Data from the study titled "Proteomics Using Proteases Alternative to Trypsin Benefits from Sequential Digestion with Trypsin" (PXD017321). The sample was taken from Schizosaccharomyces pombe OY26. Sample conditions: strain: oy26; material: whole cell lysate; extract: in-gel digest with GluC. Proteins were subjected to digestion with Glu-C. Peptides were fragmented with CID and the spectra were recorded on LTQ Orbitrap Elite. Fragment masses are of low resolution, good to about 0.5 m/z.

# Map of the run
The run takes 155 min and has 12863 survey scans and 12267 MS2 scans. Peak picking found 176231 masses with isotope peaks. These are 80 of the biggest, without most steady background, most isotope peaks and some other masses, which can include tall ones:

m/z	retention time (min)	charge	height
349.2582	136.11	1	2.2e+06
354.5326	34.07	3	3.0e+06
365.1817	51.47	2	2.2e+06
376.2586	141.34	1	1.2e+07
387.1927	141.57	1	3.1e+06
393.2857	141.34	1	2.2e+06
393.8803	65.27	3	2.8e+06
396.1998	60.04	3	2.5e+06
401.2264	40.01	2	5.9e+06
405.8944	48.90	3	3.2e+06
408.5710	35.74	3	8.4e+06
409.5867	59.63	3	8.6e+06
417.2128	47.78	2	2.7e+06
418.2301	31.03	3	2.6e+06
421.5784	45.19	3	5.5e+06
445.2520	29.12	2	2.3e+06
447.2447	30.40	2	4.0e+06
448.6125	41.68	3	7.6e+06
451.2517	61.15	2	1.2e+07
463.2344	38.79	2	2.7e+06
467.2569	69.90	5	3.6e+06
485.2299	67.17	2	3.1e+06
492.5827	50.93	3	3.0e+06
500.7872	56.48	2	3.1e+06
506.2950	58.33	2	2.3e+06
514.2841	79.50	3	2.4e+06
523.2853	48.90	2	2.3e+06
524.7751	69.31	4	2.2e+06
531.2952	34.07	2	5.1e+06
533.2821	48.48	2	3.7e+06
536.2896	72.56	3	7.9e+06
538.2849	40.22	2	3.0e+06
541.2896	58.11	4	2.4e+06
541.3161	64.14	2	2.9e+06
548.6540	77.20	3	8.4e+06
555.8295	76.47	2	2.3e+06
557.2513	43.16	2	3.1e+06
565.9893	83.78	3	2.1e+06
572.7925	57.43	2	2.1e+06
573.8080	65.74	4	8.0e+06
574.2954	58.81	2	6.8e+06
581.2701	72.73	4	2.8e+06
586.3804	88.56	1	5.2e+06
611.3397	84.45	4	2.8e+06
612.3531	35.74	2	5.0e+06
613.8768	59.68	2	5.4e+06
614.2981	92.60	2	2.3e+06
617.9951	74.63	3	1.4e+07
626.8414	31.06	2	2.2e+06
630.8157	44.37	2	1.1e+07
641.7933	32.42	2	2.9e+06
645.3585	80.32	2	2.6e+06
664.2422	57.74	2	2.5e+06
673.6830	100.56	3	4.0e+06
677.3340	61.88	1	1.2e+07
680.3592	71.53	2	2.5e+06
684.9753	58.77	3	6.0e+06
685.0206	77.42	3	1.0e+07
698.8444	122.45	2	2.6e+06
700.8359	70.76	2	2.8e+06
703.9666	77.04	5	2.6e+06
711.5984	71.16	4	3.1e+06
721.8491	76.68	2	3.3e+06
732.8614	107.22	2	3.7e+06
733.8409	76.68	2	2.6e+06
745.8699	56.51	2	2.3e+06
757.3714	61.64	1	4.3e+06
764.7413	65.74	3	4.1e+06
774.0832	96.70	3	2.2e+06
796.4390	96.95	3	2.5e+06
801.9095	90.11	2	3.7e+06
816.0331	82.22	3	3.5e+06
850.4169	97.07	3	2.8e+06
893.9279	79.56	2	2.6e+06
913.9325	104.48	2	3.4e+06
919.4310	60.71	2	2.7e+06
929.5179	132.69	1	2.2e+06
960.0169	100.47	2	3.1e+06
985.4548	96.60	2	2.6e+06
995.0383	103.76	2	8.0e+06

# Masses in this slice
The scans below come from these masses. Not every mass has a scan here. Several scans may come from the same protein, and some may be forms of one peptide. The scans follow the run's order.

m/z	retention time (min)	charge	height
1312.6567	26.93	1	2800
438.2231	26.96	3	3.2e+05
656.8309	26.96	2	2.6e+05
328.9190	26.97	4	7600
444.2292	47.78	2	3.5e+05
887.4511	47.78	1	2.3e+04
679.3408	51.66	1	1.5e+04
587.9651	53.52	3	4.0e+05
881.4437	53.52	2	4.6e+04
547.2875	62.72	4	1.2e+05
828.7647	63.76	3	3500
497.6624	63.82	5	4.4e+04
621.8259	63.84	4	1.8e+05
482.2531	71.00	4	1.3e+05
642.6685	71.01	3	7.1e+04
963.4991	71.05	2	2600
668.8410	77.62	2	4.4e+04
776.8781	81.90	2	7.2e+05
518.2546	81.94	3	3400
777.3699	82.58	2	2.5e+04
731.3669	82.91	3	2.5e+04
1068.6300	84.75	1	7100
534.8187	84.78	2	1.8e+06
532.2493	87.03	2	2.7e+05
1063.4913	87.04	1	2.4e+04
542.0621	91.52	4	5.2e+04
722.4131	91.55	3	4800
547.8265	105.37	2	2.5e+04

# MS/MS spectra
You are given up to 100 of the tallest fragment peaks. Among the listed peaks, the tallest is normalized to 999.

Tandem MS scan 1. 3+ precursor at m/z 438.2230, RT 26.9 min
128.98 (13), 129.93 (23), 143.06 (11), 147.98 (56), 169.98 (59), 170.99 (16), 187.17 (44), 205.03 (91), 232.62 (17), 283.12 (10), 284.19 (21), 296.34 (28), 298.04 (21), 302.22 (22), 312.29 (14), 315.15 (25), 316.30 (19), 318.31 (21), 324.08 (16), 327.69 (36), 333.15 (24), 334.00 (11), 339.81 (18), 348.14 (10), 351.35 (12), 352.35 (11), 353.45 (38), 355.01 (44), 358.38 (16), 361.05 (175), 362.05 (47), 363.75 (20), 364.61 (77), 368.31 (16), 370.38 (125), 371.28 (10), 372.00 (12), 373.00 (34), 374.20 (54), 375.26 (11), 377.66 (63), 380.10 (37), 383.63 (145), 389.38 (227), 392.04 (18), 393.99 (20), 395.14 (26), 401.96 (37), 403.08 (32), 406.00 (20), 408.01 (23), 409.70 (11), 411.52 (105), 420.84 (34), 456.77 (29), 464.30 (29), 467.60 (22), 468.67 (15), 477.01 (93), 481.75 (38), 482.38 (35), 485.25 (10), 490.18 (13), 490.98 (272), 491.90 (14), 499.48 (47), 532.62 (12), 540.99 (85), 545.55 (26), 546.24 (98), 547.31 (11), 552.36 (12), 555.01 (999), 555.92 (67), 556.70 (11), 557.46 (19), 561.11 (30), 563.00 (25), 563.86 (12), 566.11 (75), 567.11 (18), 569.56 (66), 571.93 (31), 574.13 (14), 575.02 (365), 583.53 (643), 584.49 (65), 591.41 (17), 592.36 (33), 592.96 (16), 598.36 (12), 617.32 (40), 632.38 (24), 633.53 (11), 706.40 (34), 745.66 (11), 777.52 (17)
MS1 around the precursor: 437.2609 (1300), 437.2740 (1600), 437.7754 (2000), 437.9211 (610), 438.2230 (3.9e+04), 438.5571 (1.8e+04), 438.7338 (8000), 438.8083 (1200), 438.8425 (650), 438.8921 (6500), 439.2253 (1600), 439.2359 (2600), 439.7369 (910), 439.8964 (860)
Top candidate: AVRHTRQMQGE (very high)
Source protein: Probable pyridoxal 5'-phosphate synthase subunit PDX1 (snz1, O14027)
Matched peaks: 147.98: y1 | 205.03: y2 | 315.15: y3-H2O | 333.15: y3 | 361.05: b6^2 | 370.38: b9^3 | 389.38: b10^3 | 490.98: b8^2 | 546.24: b9-NH3^2 or b9-H2O^2 | 555.01: b9^2 | 571.93: y9^2 | 583.53: b10^2 | 592.36: y5

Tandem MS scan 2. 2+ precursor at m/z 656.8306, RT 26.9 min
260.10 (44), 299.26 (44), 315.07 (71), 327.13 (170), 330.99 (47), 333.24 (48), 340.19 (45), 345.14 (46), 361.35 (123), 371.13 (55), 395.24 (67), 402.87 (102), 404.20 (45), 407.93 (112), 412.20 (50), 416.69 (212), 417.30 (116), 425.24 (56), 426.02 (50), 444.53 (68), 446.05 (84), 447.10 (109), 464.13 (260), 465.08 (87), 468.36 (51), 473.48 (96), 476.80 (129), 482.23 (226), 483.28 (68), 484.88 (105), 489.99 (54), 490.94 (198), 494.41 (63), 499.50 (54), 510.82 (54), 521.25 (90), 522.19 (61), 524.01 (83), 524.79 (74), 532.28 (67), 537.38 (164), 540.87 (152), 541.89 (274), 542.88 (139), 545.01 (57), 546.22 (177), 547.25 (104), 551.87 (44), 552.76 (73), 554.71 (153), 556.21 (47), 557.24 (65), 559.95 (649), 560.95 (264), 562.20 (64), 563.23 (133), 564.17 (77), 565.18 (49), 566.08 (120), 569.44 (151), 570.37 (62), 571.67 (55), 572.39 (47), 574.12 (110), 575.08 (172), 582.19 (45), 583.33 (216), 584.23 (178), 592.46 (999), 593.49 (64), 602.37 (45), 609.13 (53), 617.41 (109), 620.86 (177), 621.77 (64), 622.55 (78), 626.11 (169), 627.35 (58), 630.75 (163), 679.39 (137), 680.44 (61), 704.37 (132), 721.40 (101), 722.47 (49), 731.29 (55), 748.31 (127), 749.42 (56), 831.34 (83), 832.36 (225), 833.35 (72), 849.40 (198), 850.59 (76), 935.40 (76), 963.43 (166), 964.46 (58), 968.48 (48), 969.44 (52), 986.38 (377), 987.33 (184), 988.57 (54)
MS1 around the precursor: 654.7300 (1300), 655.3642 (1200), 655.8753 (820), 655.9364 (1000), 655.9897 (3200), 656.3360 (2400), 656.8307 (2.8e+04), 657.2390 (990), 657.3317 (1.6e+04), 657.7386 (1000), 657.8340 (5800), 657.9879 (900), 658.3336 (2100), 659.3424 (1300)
Top candidate: AVRHTRQMQGE (very high)
Source protein: Probable pyridoxal 5'-phosphate synthase subunit PDX1 (snz1, O14027)
Matched peaks: 315.07: y3-H2O | 327.13: b3 | 447.10: y4-NH3 or b4-NH3 | 464.13: y4 or b4 | 574.12: y5-H2O | 704.37: b6-NH3 | 721.40: b6 | 722.47: b6+i | 731.29: y6-NH3 | 748.31: y6 | 749.42: y6+i | 831.34: y7-H2O or b7-H2O | 849.40: b7 or y7 | 963.43: b8-NH3 | 964.46: b8-NH3+i | 986.38: y8 | 987.33: y8+i

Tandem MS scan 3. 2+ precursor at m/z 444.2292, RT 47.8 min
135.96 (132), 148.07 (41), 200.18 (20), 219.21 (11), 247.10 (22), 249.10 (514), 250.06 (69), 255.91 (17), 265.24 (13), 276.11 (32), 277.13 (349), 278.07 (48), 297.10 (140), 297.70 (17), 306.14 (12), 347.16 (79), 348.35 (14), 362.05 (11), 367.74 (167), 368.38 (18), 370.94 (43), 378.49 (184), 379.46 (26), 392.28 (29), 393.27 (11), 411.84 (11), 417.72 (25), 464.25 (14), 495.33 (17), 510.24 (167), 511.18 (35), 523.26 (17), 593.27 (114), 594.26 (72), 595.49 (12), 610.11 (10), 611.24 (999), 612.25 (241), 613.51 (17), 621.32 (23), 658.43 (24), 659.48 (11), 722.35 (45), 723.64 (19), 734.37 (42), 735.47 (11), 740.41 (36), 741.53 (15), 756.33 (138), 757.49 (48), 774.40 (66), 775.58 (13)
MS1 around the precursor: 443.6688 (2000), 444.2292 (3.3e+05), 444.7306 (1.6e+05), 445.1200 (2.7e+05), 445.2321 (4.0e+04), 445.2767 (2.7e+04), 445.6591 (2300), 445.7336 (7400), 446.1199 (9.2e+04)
Top candidate: LYTYAKE (very high)
Source protein: Probable pyridoxal 5'-phosphate synthase subunit PDX1 (snz1, O14027)
Matched peaks: 135.96: imm Y | 148.07: y1 | 249.10: a2 | 276.11: y2 | 277.13: b2 | 297.10: y5-H2O^2 | 347.16: y3 | 510.24: y4 | 511.18: y4+i | 593.27: y5-H2O | 611.24: y5 | 722.35: b6-H2O | 740.41: b6 | 741.53: b6+i | 756.33: y6-H2O | 757.49: y6-H2O+i | 774.40: y6 | 775.58: y6+i

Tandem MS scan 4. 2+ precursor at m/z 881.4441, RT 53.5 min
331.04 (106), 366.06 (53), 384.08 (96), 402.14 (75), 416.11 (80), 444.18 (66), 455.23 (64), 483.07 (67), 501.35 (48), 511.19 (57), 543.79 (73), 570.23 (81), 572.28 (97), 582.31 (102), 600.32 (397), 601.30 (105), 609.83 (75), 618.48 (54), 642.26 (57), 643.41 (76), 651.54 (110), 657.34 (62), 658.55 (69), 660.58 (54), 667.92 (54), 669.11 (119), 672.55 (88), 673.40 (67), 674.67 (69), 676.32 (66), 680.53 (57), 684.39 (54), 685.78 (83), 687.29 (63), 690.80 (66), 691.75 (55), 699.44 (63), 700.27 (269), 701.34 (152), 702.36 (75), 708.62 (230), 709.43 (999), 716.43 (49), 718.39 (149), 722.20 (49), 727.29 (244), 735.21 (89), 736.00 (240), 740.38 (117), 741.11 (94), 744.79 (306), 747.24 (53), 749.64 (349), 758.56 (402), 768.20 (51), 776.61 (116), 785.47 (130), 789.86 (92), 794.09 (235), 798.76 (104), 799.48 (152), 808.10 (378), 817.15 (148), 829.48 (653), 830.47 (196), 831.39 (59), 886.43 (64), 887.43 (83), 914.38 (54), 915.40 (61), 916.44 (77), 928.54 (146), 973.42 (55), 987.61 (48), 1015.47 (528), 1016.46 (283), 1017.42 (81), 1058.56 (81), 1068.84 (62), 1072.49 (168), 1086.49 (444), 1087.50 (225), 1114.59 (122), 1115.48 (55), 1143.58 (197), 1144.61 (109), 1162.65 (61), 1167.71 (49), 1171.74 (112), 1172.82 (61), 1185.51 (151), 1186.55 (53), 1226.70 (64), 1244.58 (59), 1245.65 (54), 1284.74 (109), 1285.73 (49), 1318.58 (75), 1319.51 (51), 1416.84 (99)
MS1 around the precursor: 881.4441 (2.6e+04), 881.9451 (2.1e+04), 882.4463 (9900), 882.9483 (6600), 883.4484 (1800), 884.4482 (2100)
Top candidate: GAAMIRTKGEAGTGDVVE (very high)
Source protein: Probable pyridoxal 5'-phosphate synthase subunit PDX1 (snz1, O14027)
Matched peaks: 331.04: b4 | 416.11: a5 | 444.18: b5 | 572.28: a6 | 582.31: b6-H2O | 600.32: b6 | 676.32: y7 | 684.39: b7-NH3 | 701.34: b7 | 702.36: b7+i | 716.43: y14^2 | 747.24: y8 | 758.56: b16^2 | 808.10: b17^2 | 829.48: b8 | 830.47: b8+i | 886.43: b9 | 915.40: y10-H2O | 1015.47: b10 | 1016.46: b10+i | 1058.56: a11 | 1086.49: b11 | 1087.50: b11+i | 1143.58: b12 | 1144.61: b12+i | 1162.65: y12 | 1226.70: b13-H2O | 1244.58: b13 | 1245.65: b13+i | 1318.58: y13 | 1319.51: y13+i

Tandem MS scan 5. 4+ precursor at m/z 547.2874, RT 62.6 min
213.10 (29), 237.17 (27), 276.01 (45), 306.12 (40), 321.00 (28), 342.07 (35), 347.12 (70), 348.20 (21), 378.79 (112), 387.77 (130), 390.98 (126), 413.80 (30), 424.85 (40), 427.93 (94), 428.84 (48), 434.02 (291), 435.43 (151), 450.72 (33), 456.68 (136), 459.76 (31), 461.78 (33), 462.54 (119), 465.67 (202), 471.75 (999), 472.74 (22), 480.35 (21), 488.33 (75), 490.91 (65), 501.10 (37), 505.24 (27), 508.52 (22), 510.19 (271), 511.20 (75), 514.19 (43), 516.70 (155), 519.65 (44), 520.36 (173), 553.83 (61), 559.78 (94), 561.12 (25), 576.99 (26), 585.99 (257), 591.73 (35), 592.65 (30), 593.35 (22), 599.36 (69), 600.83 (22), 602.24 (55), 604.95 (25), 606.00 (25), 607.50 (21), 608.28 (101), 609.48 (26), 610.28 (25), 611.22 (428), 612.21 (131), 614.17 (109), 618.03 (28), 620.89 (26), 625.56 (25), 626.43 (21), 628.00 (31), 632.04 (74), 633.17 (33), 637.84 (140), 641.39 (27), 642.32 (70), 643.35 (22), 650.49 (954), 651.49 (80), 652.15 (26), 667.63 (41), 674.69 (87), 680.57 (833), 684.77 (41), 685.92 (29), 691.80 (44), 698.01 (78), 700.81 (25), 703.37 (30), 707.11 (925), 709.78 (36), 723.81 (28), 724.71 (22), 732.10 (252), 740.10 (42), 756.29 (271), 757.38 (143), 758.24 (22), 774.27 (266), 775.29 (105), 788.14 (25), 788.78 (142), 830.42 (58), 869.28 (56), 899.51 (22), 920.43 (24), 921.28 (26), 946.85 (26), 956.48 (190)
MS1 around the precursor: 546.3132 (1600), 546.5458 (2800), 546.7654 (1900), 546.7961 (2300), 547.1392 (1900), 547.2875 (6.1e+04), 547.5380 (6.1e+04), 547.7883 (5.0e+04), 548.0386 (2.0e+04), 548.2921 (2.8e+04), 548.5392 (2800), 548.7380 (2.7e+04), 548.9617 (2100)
Compared with scan 3, this peptide measures about 1298.68 Da heavier. Shared peaks include scan 3's y2, y3, y4, y5 and y6.
Top candidate: LRRVKSMSPDELYTYAKE (very high)
Source protein: Probable pyridoxal 5'-phosphate synthase subunit PDX1 (snz1, O14027)
Matched peaks: 276.01: y2 | 347.12: y3 | 387.77: y6^2 | 390.98: b10^3 | 434.02: b11^3 | 471.75: b12^3 | 510.19: y4 | 511.20: y4+i | 559.78: b14^3 | 585.99: b10^2 | 611.22: y5 | 612.21: y5+i | 614.17: b15^3 | 637.84: b16^3 | 650.49: b11^2 | 680.57: b17^3 | 707.11: b12^2 | 756.29: y6-H2O | 757.38: y6-H2O+i | 774.27: y6 | 775.29: y6+i | 788.78: b13^2 | 956.48: b16^2

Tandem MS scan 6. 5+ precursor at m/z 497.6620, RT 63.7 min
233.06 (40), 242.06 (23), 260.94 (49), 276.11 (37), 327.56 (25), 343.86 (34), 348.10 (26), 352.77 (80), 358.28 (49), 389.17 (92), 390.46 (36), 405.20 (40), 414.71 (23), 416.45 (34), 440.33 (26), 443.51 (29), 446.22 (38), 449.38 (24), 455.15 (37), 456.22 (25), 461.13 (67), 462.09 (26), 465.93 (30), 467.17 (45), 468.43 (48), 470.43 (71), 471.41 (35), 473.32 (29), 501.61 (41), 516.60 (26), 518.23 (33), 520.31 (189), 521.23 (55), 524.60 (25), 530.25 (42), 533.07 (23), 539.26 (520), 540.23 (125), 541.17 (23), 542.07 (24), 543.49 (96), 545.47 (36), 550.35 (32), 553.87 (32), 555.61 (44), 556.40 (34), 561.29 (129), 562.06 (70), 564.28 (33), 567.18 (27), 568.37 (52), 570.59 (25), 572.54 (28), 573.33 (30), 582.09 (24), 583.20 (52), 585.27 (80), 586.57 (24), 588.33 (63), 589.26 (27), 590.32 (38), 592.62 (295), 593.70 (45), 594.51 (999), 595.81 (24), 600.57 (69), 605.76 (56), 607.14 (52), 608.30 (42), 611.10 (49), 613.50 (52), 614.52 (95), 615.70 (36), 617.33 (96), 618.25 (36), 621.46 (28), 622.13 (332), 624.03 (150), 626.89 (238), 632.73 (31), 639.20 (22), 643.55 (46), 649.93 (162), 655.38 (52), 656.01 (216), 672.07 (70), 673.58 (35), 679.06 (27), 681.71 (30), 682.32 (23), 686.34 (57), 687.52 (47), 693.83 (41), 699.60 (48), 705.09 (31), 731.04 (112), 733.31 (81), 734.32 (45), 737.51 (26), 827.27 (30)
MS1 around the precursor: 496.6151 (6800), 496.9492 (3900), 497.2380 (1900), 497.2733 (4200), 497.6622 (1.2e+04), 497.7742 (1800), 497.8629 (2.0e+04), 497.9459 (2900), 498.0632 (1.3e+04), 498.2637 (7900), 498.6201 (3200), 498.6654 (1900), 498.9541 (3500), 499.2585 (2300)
Top candidate: RVPADIRAQGGVARMSDPSMIKE (very high)
Source protein: Probable pyridoxal 5'-phosphate synthase subunit PDX1 (snz1, O14027)
Matched peaks: 276.11: y2 | 389.17: y3 | 520.31: y4 | 539.26: b5 | 540.23: b5+i | 561.29: b11^2 | 594.51: b17^3 | 626.89: b18^3 | 656.01: b19^3

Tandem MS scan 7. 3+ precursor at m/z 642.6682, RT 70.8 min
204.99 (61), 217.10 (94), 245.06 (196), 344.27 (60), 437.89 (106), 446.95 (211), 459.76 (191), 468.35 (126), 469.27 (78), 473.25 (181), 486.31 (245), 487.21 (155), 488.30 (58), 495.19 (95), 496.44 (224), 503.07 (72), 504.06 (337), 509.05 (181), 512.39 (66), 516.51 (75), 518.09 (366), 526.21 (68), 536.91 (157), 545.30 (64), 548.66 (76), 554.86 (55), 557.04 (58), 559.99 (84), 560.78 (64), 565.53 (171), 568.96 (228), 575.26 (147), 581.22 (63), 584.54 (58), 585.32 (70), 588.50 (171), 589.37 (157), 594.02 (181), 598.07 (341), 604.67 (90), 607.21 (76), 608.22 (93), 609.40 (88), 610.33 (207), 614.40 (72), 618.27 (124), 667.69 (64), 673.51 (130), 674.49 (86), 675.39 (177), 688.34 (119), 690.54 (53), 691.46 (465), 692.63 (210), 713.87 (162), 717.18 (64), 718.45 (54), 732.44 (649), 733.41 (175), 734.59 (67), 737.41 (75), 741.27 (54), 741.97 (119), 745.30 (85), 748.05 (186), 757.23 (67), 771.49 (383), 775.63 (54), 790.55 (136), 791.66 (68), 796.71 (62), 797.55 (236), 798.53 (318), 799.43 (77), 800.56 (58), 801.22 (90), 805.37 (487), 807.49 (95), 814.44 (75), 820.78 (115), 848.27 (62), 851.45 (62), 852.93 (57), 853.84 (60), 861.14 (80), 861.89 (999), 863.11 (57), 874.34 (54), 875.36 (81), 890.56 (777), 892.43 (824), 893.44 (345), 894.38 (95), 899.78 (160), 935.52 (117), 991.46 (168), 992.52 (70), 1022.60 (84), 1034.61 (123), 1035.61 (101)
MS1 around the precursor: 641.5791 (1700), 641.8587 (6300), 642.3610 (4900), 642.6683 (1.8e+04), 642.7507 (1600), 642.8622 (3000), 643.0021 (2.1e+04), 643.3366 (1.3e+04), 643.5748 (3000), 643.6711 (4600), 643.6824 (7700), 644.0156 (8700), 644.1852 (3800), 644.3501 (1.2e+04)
Top candidate: KSKFTVPFVC[Carbamidomethyl]GSRNLGE (very high)
Source protein: Probable pyridoxal 5'-phosphate synthase subunit PDX1 (snz1, O14027)
Matched peaks: 204.99: y2 | 344.27: b3 | 446.95: y8^2 | 468.35: b8^2 | 473.25: b4-H2O | 496.44: y9^2 | 518.09: b9^2 | 588.50: y5 | 598.07: b10^2 | 618.27: y11^2 | 673.51: b6-H2O | 675.39: y6 | 691.46: b6 | 692.63: b6+i | 718.45: y13^2 | 732.44: y7 | 733.41: y7+i | 748.05: b13^2 | 771.49: b7-NH3 | 805.37: b14^2 | 861.89: b15^2 | 892.43: y8 | 893.44: y8+i | 899.78: y16^2 | 935.52: b8 | 991.46: y9 | 992.52: y9+i | 1034.61: b9 | 1035.61: b9+i

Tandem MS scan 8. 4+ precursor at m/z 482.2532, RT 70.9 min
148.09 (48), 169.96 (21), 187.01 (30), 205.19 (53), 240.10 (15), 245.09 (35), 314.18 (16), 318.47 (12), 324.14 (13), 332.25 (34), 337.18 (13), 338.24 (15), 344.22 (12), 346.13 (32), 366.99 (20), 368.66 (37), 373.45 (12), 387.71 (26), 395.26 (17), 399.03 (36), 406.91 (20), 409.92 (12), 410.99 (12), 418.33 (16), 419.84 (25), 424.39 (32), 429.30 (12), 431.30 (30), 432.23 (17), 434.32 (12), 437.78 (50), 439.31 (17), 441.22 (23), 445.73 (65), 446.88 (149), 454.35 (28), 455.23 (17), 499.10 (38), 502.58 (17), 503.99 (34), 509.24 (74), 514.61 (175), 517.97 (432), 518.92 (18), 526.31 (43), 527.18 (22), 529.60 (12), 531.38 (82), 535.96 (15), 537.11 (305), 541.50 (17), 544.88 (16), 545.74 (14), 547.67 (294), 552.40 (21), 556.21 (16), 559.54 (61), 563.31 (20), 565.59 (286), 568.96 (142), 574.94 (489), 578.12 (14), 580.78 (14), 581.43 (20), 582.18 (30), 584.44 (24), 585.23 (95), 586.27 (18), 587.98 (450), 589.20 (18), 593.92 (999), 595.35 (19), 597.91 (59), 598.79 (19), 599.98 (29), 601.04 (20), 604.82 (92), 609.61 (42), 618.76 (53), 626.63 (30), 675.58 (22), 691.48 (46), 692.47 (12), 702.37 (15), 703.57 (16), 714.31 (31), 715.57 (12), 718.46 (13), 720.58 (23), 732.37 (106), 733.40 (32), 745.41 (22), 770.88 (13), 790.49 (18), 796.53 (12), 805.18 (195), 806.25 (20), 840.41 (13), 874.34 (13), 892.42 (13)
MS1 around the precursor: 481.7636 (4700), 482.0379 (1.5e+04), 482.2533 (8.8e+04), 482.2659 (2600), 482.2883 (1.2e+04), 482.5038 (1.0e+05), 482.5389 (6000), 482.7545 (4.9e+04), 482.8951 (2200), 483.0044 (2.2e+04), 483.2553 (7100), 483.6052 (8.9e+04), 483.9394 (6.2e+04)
Same neutral mass as scan 7, in a different charge state and at about the same time. The peaks in common include that scan's b6, b9^2, b10^2, b14^2, y2, y7 and y8^2.
Top candidate: KSKFTVPFVC[Carbamidomethyl]GSRNLGE (very high)
Source protein: Probable pyridoxal 5'-phosphate synthase subunit PDX1 (snz1, O14027)
Matched peaks: 148.09: y1 | 205.19: y2 | 446.88: y8^2 | 517.97: b9^2 | 537.11: b14^3 | 568.96: b15-H2O^3 or b15-NH3^3 | 574.94: b15^3 | 593.92: b16^3 | 597.91: b10^2 | 691.48: b6 | 692.47: b6+i | 732.37: y7 | 733.40: y7+i | 805.18: b14^2

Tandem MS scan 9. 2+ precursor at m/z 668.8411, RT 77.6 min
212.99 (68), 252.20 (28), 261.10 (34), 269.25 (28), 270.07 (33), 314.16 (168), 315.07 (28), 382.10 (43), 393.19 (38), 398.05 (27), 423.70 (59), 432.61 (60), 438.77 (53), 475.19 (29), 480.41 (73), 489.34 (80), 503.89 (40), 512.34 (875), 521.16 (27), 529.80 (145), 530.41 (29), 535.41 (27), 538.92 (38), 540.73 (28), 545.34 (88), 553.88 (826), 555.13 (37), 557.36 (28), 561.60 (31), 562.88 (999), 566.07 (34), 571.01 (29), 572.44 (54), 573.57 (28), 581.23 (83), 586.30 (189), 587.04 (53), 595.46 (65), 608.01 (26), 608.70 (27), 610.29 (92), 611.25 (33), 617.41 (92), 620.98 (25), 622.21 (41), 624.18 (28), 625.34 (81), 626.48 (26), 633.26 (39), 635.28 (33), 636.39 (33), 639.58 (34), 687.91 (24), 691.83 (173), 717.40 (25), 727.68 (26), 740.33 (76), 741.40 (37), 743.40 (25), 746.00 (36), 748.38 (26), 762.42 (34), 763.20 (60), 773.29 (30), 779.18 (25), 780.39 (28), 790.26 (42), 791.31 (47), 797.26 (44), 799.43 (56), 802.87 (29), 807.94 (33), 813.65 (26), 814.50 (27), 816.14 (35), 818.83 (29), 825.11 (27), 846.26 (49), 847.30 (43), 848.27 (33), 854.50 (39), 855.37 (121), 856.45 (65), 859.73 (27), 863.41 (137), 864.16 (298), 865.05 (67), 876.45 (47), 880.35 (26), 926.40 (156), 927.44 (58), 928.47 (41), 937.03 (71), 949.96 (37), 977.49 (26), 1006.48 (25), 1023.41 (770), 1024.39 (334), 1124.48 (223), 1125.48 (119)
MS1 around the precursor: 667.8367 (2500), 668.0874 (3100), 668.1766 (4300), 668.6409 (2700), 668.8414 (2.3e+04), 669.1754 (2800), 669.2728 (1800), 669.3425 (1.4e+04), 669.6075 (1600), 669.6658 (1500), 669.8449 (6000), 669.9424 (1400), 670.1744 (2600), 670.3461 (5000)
Top candidate: VLTPADDINHIE (very high)
Source protein: Probable pyridoxal 5'-phosphate synthase subunit PDX1 (snz1, O14027)
Matched peaks: 261.10: y2 | 314.16: b3 | 393.19: b4-H2O | 512.34: y4 or y9^2 | 529.80: b10-H2O^2 | 553.88: y10-H2O^2 | 562.88: y10^2 | 586.30: b11-H2O^2 | 610.29: y11-H2O^2 | 625.34: y5 | 626.48: y5+i | 740.33: y6 | 741.40: y6+i | 855.37: y7 | 856.45: y7+i | 926.40: y8 | 927.44: y8+i | 1023.41: y9 | 1024.39: y9+i | 1124.48: y10 | 1125.48: y10+i

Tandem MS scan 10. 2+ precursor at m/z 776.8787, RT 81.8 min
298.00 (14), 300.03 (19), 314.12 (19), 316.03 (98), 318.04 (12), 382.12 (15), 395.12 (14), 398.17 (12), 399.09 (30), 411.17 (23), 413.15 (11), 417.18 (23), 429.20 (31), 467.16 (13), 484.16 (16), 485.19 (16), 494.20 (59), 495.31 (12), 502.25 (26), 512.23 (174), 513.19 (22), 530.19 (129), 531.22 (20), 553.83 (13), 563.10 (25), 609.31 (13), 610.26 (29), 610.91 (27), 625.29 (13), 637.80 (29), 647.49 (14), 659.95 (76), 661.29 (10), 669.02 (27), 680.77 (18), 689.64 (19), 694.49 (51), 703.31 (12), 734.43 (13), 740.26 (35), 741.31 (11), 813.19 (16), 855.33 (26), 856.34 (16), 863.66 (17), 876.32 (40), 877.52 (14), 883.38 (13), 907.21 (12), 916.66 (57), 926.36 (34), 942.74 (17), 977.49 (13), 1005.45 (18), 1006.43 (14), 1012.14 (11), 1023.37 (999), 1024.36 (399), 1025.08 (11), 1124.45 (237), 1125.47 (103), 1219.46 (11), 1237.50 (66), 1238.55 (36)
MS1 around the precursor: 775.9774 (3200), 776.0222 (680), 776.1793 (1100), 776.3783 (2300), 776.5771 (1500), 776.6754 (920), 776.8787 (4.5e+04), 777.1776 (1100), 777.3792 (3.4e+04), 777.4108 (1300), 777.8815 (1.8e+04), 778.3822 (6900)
Compared with scan 9, this peptide measures about 216.08 Da heavier. Recurring here: scan 9's y6, y7, y8, y9 and y10. Shifted by that mass: that scan's b3 to 530.19 (b5 here).
Top candidate: SEVLTPADDINHIE (very high)
Source protein: Probable pyridoxal 5'-phosphate synthase subunit PDX1 (snz1, O14027)
Matched peaks: 316.03: b3 | 411.17: b4-H2O | 429.20: b4 | 494.20: y4-H2O | 495.31: y4-H2O+i | 502.25: a5 | 512.23: b5-H2O or y4 | 530.19: b5 | 531.22: b5+i | 659.95: y12-H2O^2 | 669.02: y12^2 | 740.26: y6 | 741.31: y6+i | 855.33: y7 | 856.34: y7+i | 926.36: y8 | 1023.37: y9 | 1024.36: y9+i | 1124.45: y10 | 1125.47: y10+i | 1237.50: y11 | 1238.55: y11+i

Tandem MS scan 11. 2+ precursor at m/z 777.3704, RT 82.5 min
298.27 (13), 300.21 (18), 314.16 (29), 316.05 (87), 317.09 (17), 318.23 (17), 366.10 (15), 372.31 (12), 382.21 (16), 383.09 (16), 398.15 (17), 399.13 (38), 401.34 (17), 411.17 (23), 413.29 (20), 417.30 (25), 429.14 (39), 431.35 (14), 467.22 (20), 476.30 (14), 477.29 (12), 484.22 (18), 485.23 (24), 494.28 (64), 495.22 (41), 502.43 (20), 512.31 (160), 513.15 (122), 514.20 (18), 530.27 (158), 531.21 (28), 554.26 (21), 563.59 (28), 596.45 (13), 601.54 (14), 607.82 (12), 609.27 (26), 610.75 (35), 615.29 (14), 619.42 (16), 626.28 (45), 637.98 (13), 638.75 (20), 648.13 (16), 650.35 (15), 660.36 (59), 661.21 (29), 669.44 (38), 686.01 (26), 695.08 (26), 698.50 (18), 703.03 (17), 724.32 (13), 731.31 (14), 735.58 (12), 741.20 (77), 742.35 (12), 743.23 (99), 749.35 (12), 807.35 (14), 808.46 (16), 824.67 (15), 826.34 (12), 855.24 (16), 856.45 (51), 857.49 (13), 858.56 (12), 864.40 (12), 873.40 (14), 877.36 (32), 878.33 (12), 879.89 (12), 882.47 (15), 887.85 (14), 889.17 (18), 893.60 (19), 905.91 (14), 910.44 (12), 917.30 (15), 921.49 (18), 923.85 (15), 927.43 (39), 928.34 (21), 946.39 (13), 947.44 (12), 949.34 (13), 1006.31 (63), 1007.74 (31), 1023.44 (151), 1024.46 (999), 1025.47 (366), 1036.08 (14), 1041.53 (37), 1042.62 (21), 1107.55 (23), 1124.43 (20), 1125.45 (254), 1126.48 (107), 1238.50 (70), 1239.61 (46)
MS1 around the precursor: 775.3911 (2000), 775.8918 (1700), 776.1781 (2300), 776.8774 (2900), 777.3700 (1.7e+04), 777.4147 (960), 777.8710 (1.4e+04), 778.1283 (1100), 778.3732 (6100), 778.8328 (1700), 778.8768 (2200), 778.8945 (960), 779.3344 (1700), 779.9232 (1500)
Compared with scan 10, this peptide measures about 0.98 Da heavier. Recurring here: scan 10's b3, b4, b5 and y12^2.
Top candidate: SEVLTPADDIN[Deamidated]HIE (high)
Source protein: Probable pyridoxal 5'-phosphate synthase subunit PDX1 (snz1, O14027)
Matched peaks: 316.05: b3 | 411.17: b4-H2O | 429.14: b4 | 512.31: b5-H2O | 530.27: b5 | 531.21: b5+i | 626.28: y5 | 669.44: y12^2 | 741.20: y6 | 742.35: y6+i | 856.45: y7 | 857.49: y7+i | 927.43: y8 | 1006.31: y9-H2O | 1023.44: b10-H2O | 1024.46: y9 | 1025.47: y9+i | 1041.53: b10 | 1042.62: b10+i | 1107.55: y10-H2O | 1125.45: y10 | 1126.48: y10+i | 1238.50: y11 | 1239.61: y11+i

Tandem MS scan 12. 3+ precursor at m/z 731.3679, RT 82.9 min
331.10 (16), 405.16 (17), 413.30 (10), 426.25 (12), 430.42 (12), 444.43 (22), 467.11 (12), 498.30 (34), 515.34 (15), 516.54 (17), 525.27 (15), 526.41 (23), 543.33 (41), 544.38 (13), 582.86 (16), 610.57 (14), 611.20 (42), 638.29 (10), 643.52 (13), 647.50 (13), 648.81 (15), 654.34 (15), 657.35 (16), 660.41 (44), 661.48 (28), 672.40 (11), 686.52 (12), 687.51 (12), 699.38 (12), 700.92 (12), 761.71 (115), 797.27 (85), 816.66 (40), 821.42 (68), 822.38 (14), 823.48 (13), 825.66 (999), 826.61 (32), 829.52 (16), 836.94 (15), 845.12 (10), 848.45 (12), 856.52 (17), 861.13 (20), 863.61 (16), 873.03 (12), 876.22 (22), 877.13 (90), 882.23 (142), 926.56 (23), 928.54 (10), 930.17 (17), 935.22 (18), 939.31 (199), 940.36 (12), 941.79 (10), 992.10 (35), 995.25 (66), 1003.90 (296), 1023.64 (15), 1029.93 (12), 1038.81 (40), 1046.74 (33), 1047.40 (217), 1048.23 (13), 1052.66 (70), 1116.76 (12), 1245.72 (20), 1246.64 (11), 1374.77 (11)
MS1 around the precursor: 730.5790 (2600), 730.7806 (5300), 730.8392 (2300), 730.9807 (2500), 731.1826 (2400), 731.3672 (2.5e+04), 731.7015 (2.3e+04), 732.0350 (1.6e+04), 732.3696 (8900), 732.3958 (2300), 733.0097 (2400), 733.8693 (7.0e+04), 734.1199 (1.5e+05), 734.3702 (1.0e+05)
Top candidate: VSENLGAAMVGRSVSSLEEKE (very high)
Source protein: Probable pyridoxal 5'-phosphate synthase subunit PDX1 (snz1, O14027)
Matched peaks: 543.33: b5 | 544.38: b5+i | 611.20: y11^2 | 660.41: y12^2 | 761.71: y14^2 | 797.27: y15^2 | 821.42: y7 | 822.38: y7+i | 825.66: y16^2 | 882.23: y17^2 | 939.31: y18^2 | 1003.90: y19^2 | 1047.40: y20^2

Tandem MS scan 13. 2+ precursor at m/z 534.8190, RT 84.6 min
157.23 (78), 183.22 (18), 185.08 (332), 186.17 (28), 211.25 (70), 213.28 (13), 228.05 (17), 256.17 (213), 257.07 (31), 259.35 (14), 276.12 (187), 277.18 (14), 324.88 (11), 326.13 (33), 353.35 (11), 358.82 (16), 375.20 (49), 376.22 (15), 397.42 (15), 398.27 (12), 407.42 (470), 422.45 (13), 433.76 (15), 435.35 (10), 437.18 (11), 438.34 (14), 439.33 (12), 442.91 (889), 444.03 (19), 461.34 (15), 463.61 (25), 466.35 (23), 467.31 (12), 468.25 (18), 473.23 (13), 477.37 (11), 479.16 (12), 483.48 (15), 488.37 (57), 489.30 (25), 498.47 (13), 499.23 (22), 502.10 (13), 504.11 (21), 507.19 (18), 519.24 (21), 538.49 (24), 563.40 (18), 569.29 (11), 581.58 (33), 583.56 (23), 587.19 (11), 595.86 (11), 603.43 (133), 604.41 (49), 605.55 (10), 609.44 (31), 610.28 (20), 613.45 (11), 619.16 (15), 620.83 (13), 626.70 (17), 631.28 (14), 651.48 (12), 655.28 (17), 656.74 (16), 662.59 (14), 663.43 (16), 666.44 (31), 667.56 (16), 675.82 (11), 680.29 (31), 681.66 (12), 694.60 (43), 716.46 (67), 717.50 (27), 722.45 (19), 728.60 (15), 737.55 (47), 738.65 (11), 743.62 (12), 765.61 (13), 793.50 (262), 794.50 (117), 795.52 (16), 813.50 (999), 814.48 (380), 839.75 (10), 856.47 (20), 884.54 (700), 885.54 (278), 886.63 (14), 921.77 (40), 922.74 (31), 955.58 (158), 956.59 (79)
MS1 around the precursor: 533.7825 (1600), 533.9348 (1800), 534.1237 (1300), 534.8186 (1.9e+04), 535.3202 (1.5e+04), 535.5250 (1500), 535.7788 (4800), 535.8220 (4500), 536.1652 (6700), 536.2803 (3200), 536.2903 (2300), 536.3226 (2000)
Top candidate: IAAPIDLVKE (very high)
Source protein: Probable pyridoxal 5'-phosphate synthase subunit PDX1 (snz1, O14027)
Matched peaks: 157.23: a2 | 185.08: b2 | 256.17: b3 | 276.12: y2 | 375.20: y3 | 376.22: y3+i | 407.42: y7^2 | 442.91: y8^2 | 466.35: b5 | 488.37: y4 | 489.30: y4+i | 603.43: y5 | 604.41: y5+i | 666.44: a7 | 716.46: y6 | 717.50: y6+i | 793.50: b8 | 794.50: b8+i | 813.50: y7 | 814.48: y7+i | 884.54: y8 | 885.54: y8+i | 955.58: y9 | 956.59: y9+i

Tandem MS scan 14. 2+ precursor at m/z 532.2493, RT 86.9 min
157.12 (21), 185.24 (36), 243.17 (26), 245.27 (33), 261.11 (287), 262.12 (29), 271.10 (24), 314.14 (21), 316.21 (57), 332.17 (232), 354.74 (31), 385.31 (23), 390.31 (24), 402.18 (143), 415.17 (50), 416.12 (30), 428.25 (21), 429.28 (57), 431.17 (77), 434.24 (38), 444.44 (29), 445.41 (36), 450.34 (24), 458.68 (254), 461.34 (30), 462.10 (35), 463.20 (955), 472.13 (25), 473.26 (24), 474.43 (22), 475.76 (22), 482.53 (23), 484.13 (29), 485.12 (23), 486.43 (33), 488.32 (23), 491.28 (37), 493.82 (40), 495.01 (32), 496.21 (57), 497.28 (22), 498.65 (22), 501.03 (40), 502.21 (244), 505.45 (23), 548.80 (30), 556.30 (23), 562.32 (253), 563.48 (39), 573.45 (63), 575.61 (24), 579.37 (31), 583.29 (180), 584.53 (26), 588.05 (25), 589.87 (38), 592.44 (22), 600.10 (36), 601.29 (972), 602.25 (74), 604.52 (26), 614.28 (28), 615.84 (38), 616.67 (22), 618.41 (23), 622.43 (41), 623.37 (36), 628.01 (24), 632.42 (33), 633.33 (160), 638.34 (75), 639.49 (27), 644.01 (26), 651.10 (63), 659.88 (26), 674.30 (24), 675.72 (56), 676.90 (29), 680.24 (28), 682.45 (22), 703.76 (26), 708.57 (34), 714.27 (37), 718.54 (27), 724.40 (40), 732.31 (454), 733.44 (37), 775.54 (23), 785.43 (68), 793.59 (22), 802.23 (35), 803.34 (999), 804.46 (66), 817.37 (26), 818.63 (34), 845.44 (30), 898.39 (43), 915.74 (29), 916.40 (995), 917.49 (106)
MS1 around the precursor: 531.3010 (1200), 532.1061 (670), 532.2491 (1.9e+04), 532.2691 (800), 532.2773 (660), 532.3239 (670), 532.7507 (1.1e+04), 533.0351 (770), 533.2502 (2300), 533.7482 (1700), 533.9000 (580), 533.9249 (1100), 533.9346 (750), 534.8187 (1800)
Top candidate: AAGAC[Carbamidomethyl]AVMALE (very high)
Source protein: Probable pyridoxal 5'-phosphate synthase subunit PDX1 (snz1, O14027)
Matched peaks: 261.11: y2 | 271.10: b4 | 314.14: y3-H2O | 332.17: y3 | 431.17: b5 | 463.20: y4 | 502.21: b6 | 562.32: y5 | 563.48: y5+i | 583.29: b7-H2O | 601.29: b7 | 602.25: b7+i | 633.33: y6 | 714.27: b8-H2O | 732.31: b8 | 733.44: b8+i | 803.34: b9 | 804.46: b9+i | 898.39: b10-H2O | 916.40: b10 | 917.49: b10+i

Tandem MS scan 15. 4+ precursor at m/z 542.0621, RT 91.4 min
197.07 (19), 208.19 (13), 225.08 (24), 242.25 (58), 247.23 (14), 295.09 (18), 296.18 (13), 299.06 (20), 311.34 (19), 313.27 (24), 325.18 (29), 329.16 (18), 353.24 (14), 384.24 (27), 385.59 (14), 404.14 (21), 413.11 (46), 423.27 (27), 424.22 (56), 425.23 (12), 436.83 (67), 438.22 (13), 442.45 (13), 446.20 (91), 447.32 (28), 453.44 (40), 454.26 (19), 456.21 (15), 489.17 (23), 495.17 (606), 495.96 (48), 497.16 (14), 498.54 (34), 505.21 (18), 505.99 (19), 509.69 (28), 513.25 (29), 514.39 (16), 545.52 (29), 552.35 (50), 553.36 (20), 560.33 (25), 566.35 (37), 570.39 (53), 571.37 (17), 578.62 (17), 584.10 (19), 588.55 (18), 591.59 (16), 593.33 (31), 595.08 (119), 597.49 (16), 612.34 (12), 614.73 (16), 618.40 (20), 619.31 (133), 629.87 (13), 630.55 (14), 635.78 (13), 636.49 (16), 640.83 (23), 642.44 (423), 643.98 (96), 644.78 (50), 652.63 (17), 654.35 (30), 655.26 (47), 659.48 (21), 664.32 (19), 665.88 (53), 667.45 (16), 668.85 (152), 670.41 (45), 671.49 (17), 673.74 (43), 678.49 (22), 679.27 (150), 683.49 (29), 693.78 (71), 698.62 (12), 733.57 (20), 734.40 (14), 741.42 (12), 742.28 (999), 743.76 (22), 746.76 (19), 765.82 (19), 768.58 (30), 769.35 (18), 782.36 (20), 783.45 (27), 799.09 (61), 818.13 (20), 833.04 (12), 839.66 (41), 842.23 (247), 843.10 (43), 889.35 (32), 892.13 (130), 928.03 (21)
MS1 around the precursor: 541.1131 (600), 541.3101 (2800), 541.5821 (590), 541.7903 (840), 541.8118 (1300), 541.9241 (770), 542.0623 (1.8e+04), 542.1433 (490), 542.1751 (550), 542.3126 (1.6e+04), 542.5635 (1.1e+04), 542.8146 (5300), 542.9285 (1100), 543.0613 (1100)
Top candidate: IQAAVSIPVMAKVRIGHFVE (very high)
Source protein: Probable pyridoxal 5'-phosphate synthase subunit PDX1 (snz1, O14027)
Matched peaks: 225.08: b2-NH3 | 242.25: b2 | 313.27: b3 | 384.24: b4 | 495.17: y13^3 | 513.25: y4-H2O | 552.35: b6-H2O | 595.08: y16^3 | 642.44: y18^3 | 643.98: y11^2 | 742.28: y13^2 | 842.23: y15^2

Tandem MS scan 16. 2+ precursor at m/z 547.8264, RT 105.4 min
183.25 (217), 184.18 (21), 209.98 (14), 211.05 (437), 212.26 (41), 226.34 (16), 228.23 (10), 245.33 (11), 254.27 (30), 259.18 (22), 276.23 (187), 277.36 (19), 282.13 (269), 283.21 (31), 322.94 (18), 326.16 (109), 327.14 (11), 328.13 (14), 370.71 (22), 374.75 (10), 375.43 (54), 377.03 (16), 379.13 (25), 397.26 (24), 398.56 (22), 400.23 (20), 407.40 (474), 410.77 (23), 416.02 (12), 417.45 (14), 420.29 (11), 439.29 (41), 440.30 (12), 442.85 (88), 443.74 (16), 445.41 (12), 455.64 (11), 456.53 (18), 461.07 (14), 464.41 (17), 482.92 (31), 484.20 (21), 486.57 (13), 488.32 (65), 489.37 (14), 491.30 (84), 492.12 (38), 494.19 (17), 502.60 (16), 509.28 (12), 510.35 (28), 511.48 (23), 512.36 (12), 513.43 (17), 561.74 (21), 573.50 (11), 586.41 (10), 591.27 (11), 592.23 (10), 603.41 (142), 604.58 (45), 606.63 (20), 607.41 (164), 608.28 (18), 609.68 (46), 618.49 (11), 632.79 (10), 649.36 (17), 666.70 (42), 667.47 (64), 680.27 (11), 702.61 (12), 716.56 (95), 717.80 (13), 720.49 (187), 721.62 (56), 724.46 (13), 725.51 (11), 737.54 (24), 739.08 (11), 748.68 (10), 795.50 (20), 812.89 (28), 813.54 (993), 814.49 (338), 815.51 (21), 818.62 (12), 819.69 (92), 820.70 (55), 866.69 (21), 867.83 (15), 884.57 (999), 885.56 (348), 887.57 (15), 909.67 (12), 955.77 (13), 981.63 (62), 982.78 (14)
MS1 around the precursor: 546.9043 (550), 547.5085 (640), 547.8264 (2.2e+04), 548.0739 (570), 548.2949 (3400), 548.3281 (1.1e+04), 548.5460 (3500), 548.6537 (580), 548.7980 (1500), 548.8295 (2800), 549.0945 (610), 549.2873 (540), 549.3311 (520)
Compared with scan 13, this peptide measures about 26.01 Da heavier. Shared peaks include scan 13's y2, y4, y5, y6, y7, y7^2, y8 and y8^2. Shifted by that mass: that scan's b2 to 211.05, b3 to 282.13, b8 to 819.69.
Top candidate: [Delta:H(2)C(2)]-IAAPIDLVKE (low)
Source protein: Probable pyridoxal 5'-phosphate synthase subunit PDX1 (snz1, O14027), if the peptide is right
Matched peaks: 183.25: a2 | 211.05: b2 | 254.27: a3 | 259.18: y2-NH3 | 276.23: y2 | 282.13: b3 | 407.40: y7^2 | 442.85: y8^2 | 488.32: y4 | 489.37: y4+i | 603.41: y5 | 604.58: y5+i | 607.41: b6 | 608.28: b6+i | 716.56: y6 | 720.49: b7 | 721.62: b7+i | 813.54: y7 | 814.49: y7+i | 819.69: b8 | 820.70: b8+i | 884.57: y8 | 885.56: y8+i

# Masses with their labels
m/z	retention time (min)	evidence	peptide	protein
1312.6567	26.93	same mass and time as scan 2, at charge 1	AVRHTRQMQGE	snz1
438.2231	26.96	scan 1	AVRHTRQMQGE	snz1
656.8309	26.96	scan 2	AVRHTRQMQGE	snz1
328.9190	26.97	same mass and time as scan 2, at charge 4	AVRHTRQMQGE	snz1
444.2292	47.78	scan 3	LYTYAKE	snz1
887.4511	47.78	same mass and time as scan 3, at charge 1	LYTYAKE	snz1
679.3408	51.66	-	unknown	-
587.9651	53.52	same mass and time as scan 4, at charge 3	GAAMIRTKGEAGTGDVVE	snz1
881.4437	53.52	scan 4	GAAMIRTKGEAGTGDVVE	snz1
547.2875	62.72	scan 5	LRRVKSMSPDELYTYAKE	snz1
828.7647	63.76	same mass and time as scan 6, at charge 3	RVPADIRAQGGVARMSDPSMIKE	snz1
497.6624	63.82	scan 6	RVPADIRAQGGVARMSDPSMIKE	snz1
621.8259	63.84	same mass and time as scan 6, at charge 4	RVPADIRAQGGVARMSDPSMIKE	snz1
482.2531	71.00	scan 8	KSKFTVPFVC[Carbamidomethyl]GSRNLGE	snz1
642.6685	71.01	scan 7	KSKFTVPFVC[Carbamidomethyl]GSRNLGE	snz1
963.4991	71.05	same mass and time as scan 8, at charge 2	KSKFTVPFVC[Carbamidomethyl]GSRNLGE	snz1
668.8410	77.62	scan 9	VLTPADDINHIE	snz1
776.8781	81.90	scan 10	SEVLTPADDINHIE	snz1
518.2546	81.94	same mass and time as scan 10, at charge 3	SEVLTPADDINHIE	snz1
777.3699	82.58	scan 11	SEVLTPADDIN[Deamidated]HIE	snz1
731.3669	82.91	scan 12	VSENLGAAMVGRSVSSLEEKE	snz1
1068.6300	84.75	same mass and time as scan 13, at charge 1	IAAPIDLVKE	snz1
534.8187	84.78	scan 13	IAAPIDLVKE	snz1
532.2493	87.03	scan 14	AAGAC[Carbamidomethyl]AVMALE	snz1
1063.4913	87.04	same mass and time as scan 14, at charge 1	AAGAC[Carbamidomethyl]AVMALE	snz1
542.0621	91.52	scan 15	IQAAVSIPVMAKVRIGHFVE	snz1
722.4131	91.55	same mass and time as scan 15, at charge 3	IQAAVSIPVMAKVRIGHFVE	snz1
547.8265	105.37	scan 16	[Delta:H(2)C(2)]-IAAPIDLVKE (uncertain)	snz1, if the peptide is right

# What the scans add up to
- Scans 1, 2, 3, 4, 5, 6, 7, 8, 9, 10, 11, 12, 13, 14 and 15: 12 peptides of Probable pyridoxal 5'-phosphate synthase subunit PDX1 (snz1, O14027). These scans cover residues 38-91, 106-136, 144-200 and 269-289 of its 296 residues. Scan 16 may belong here too.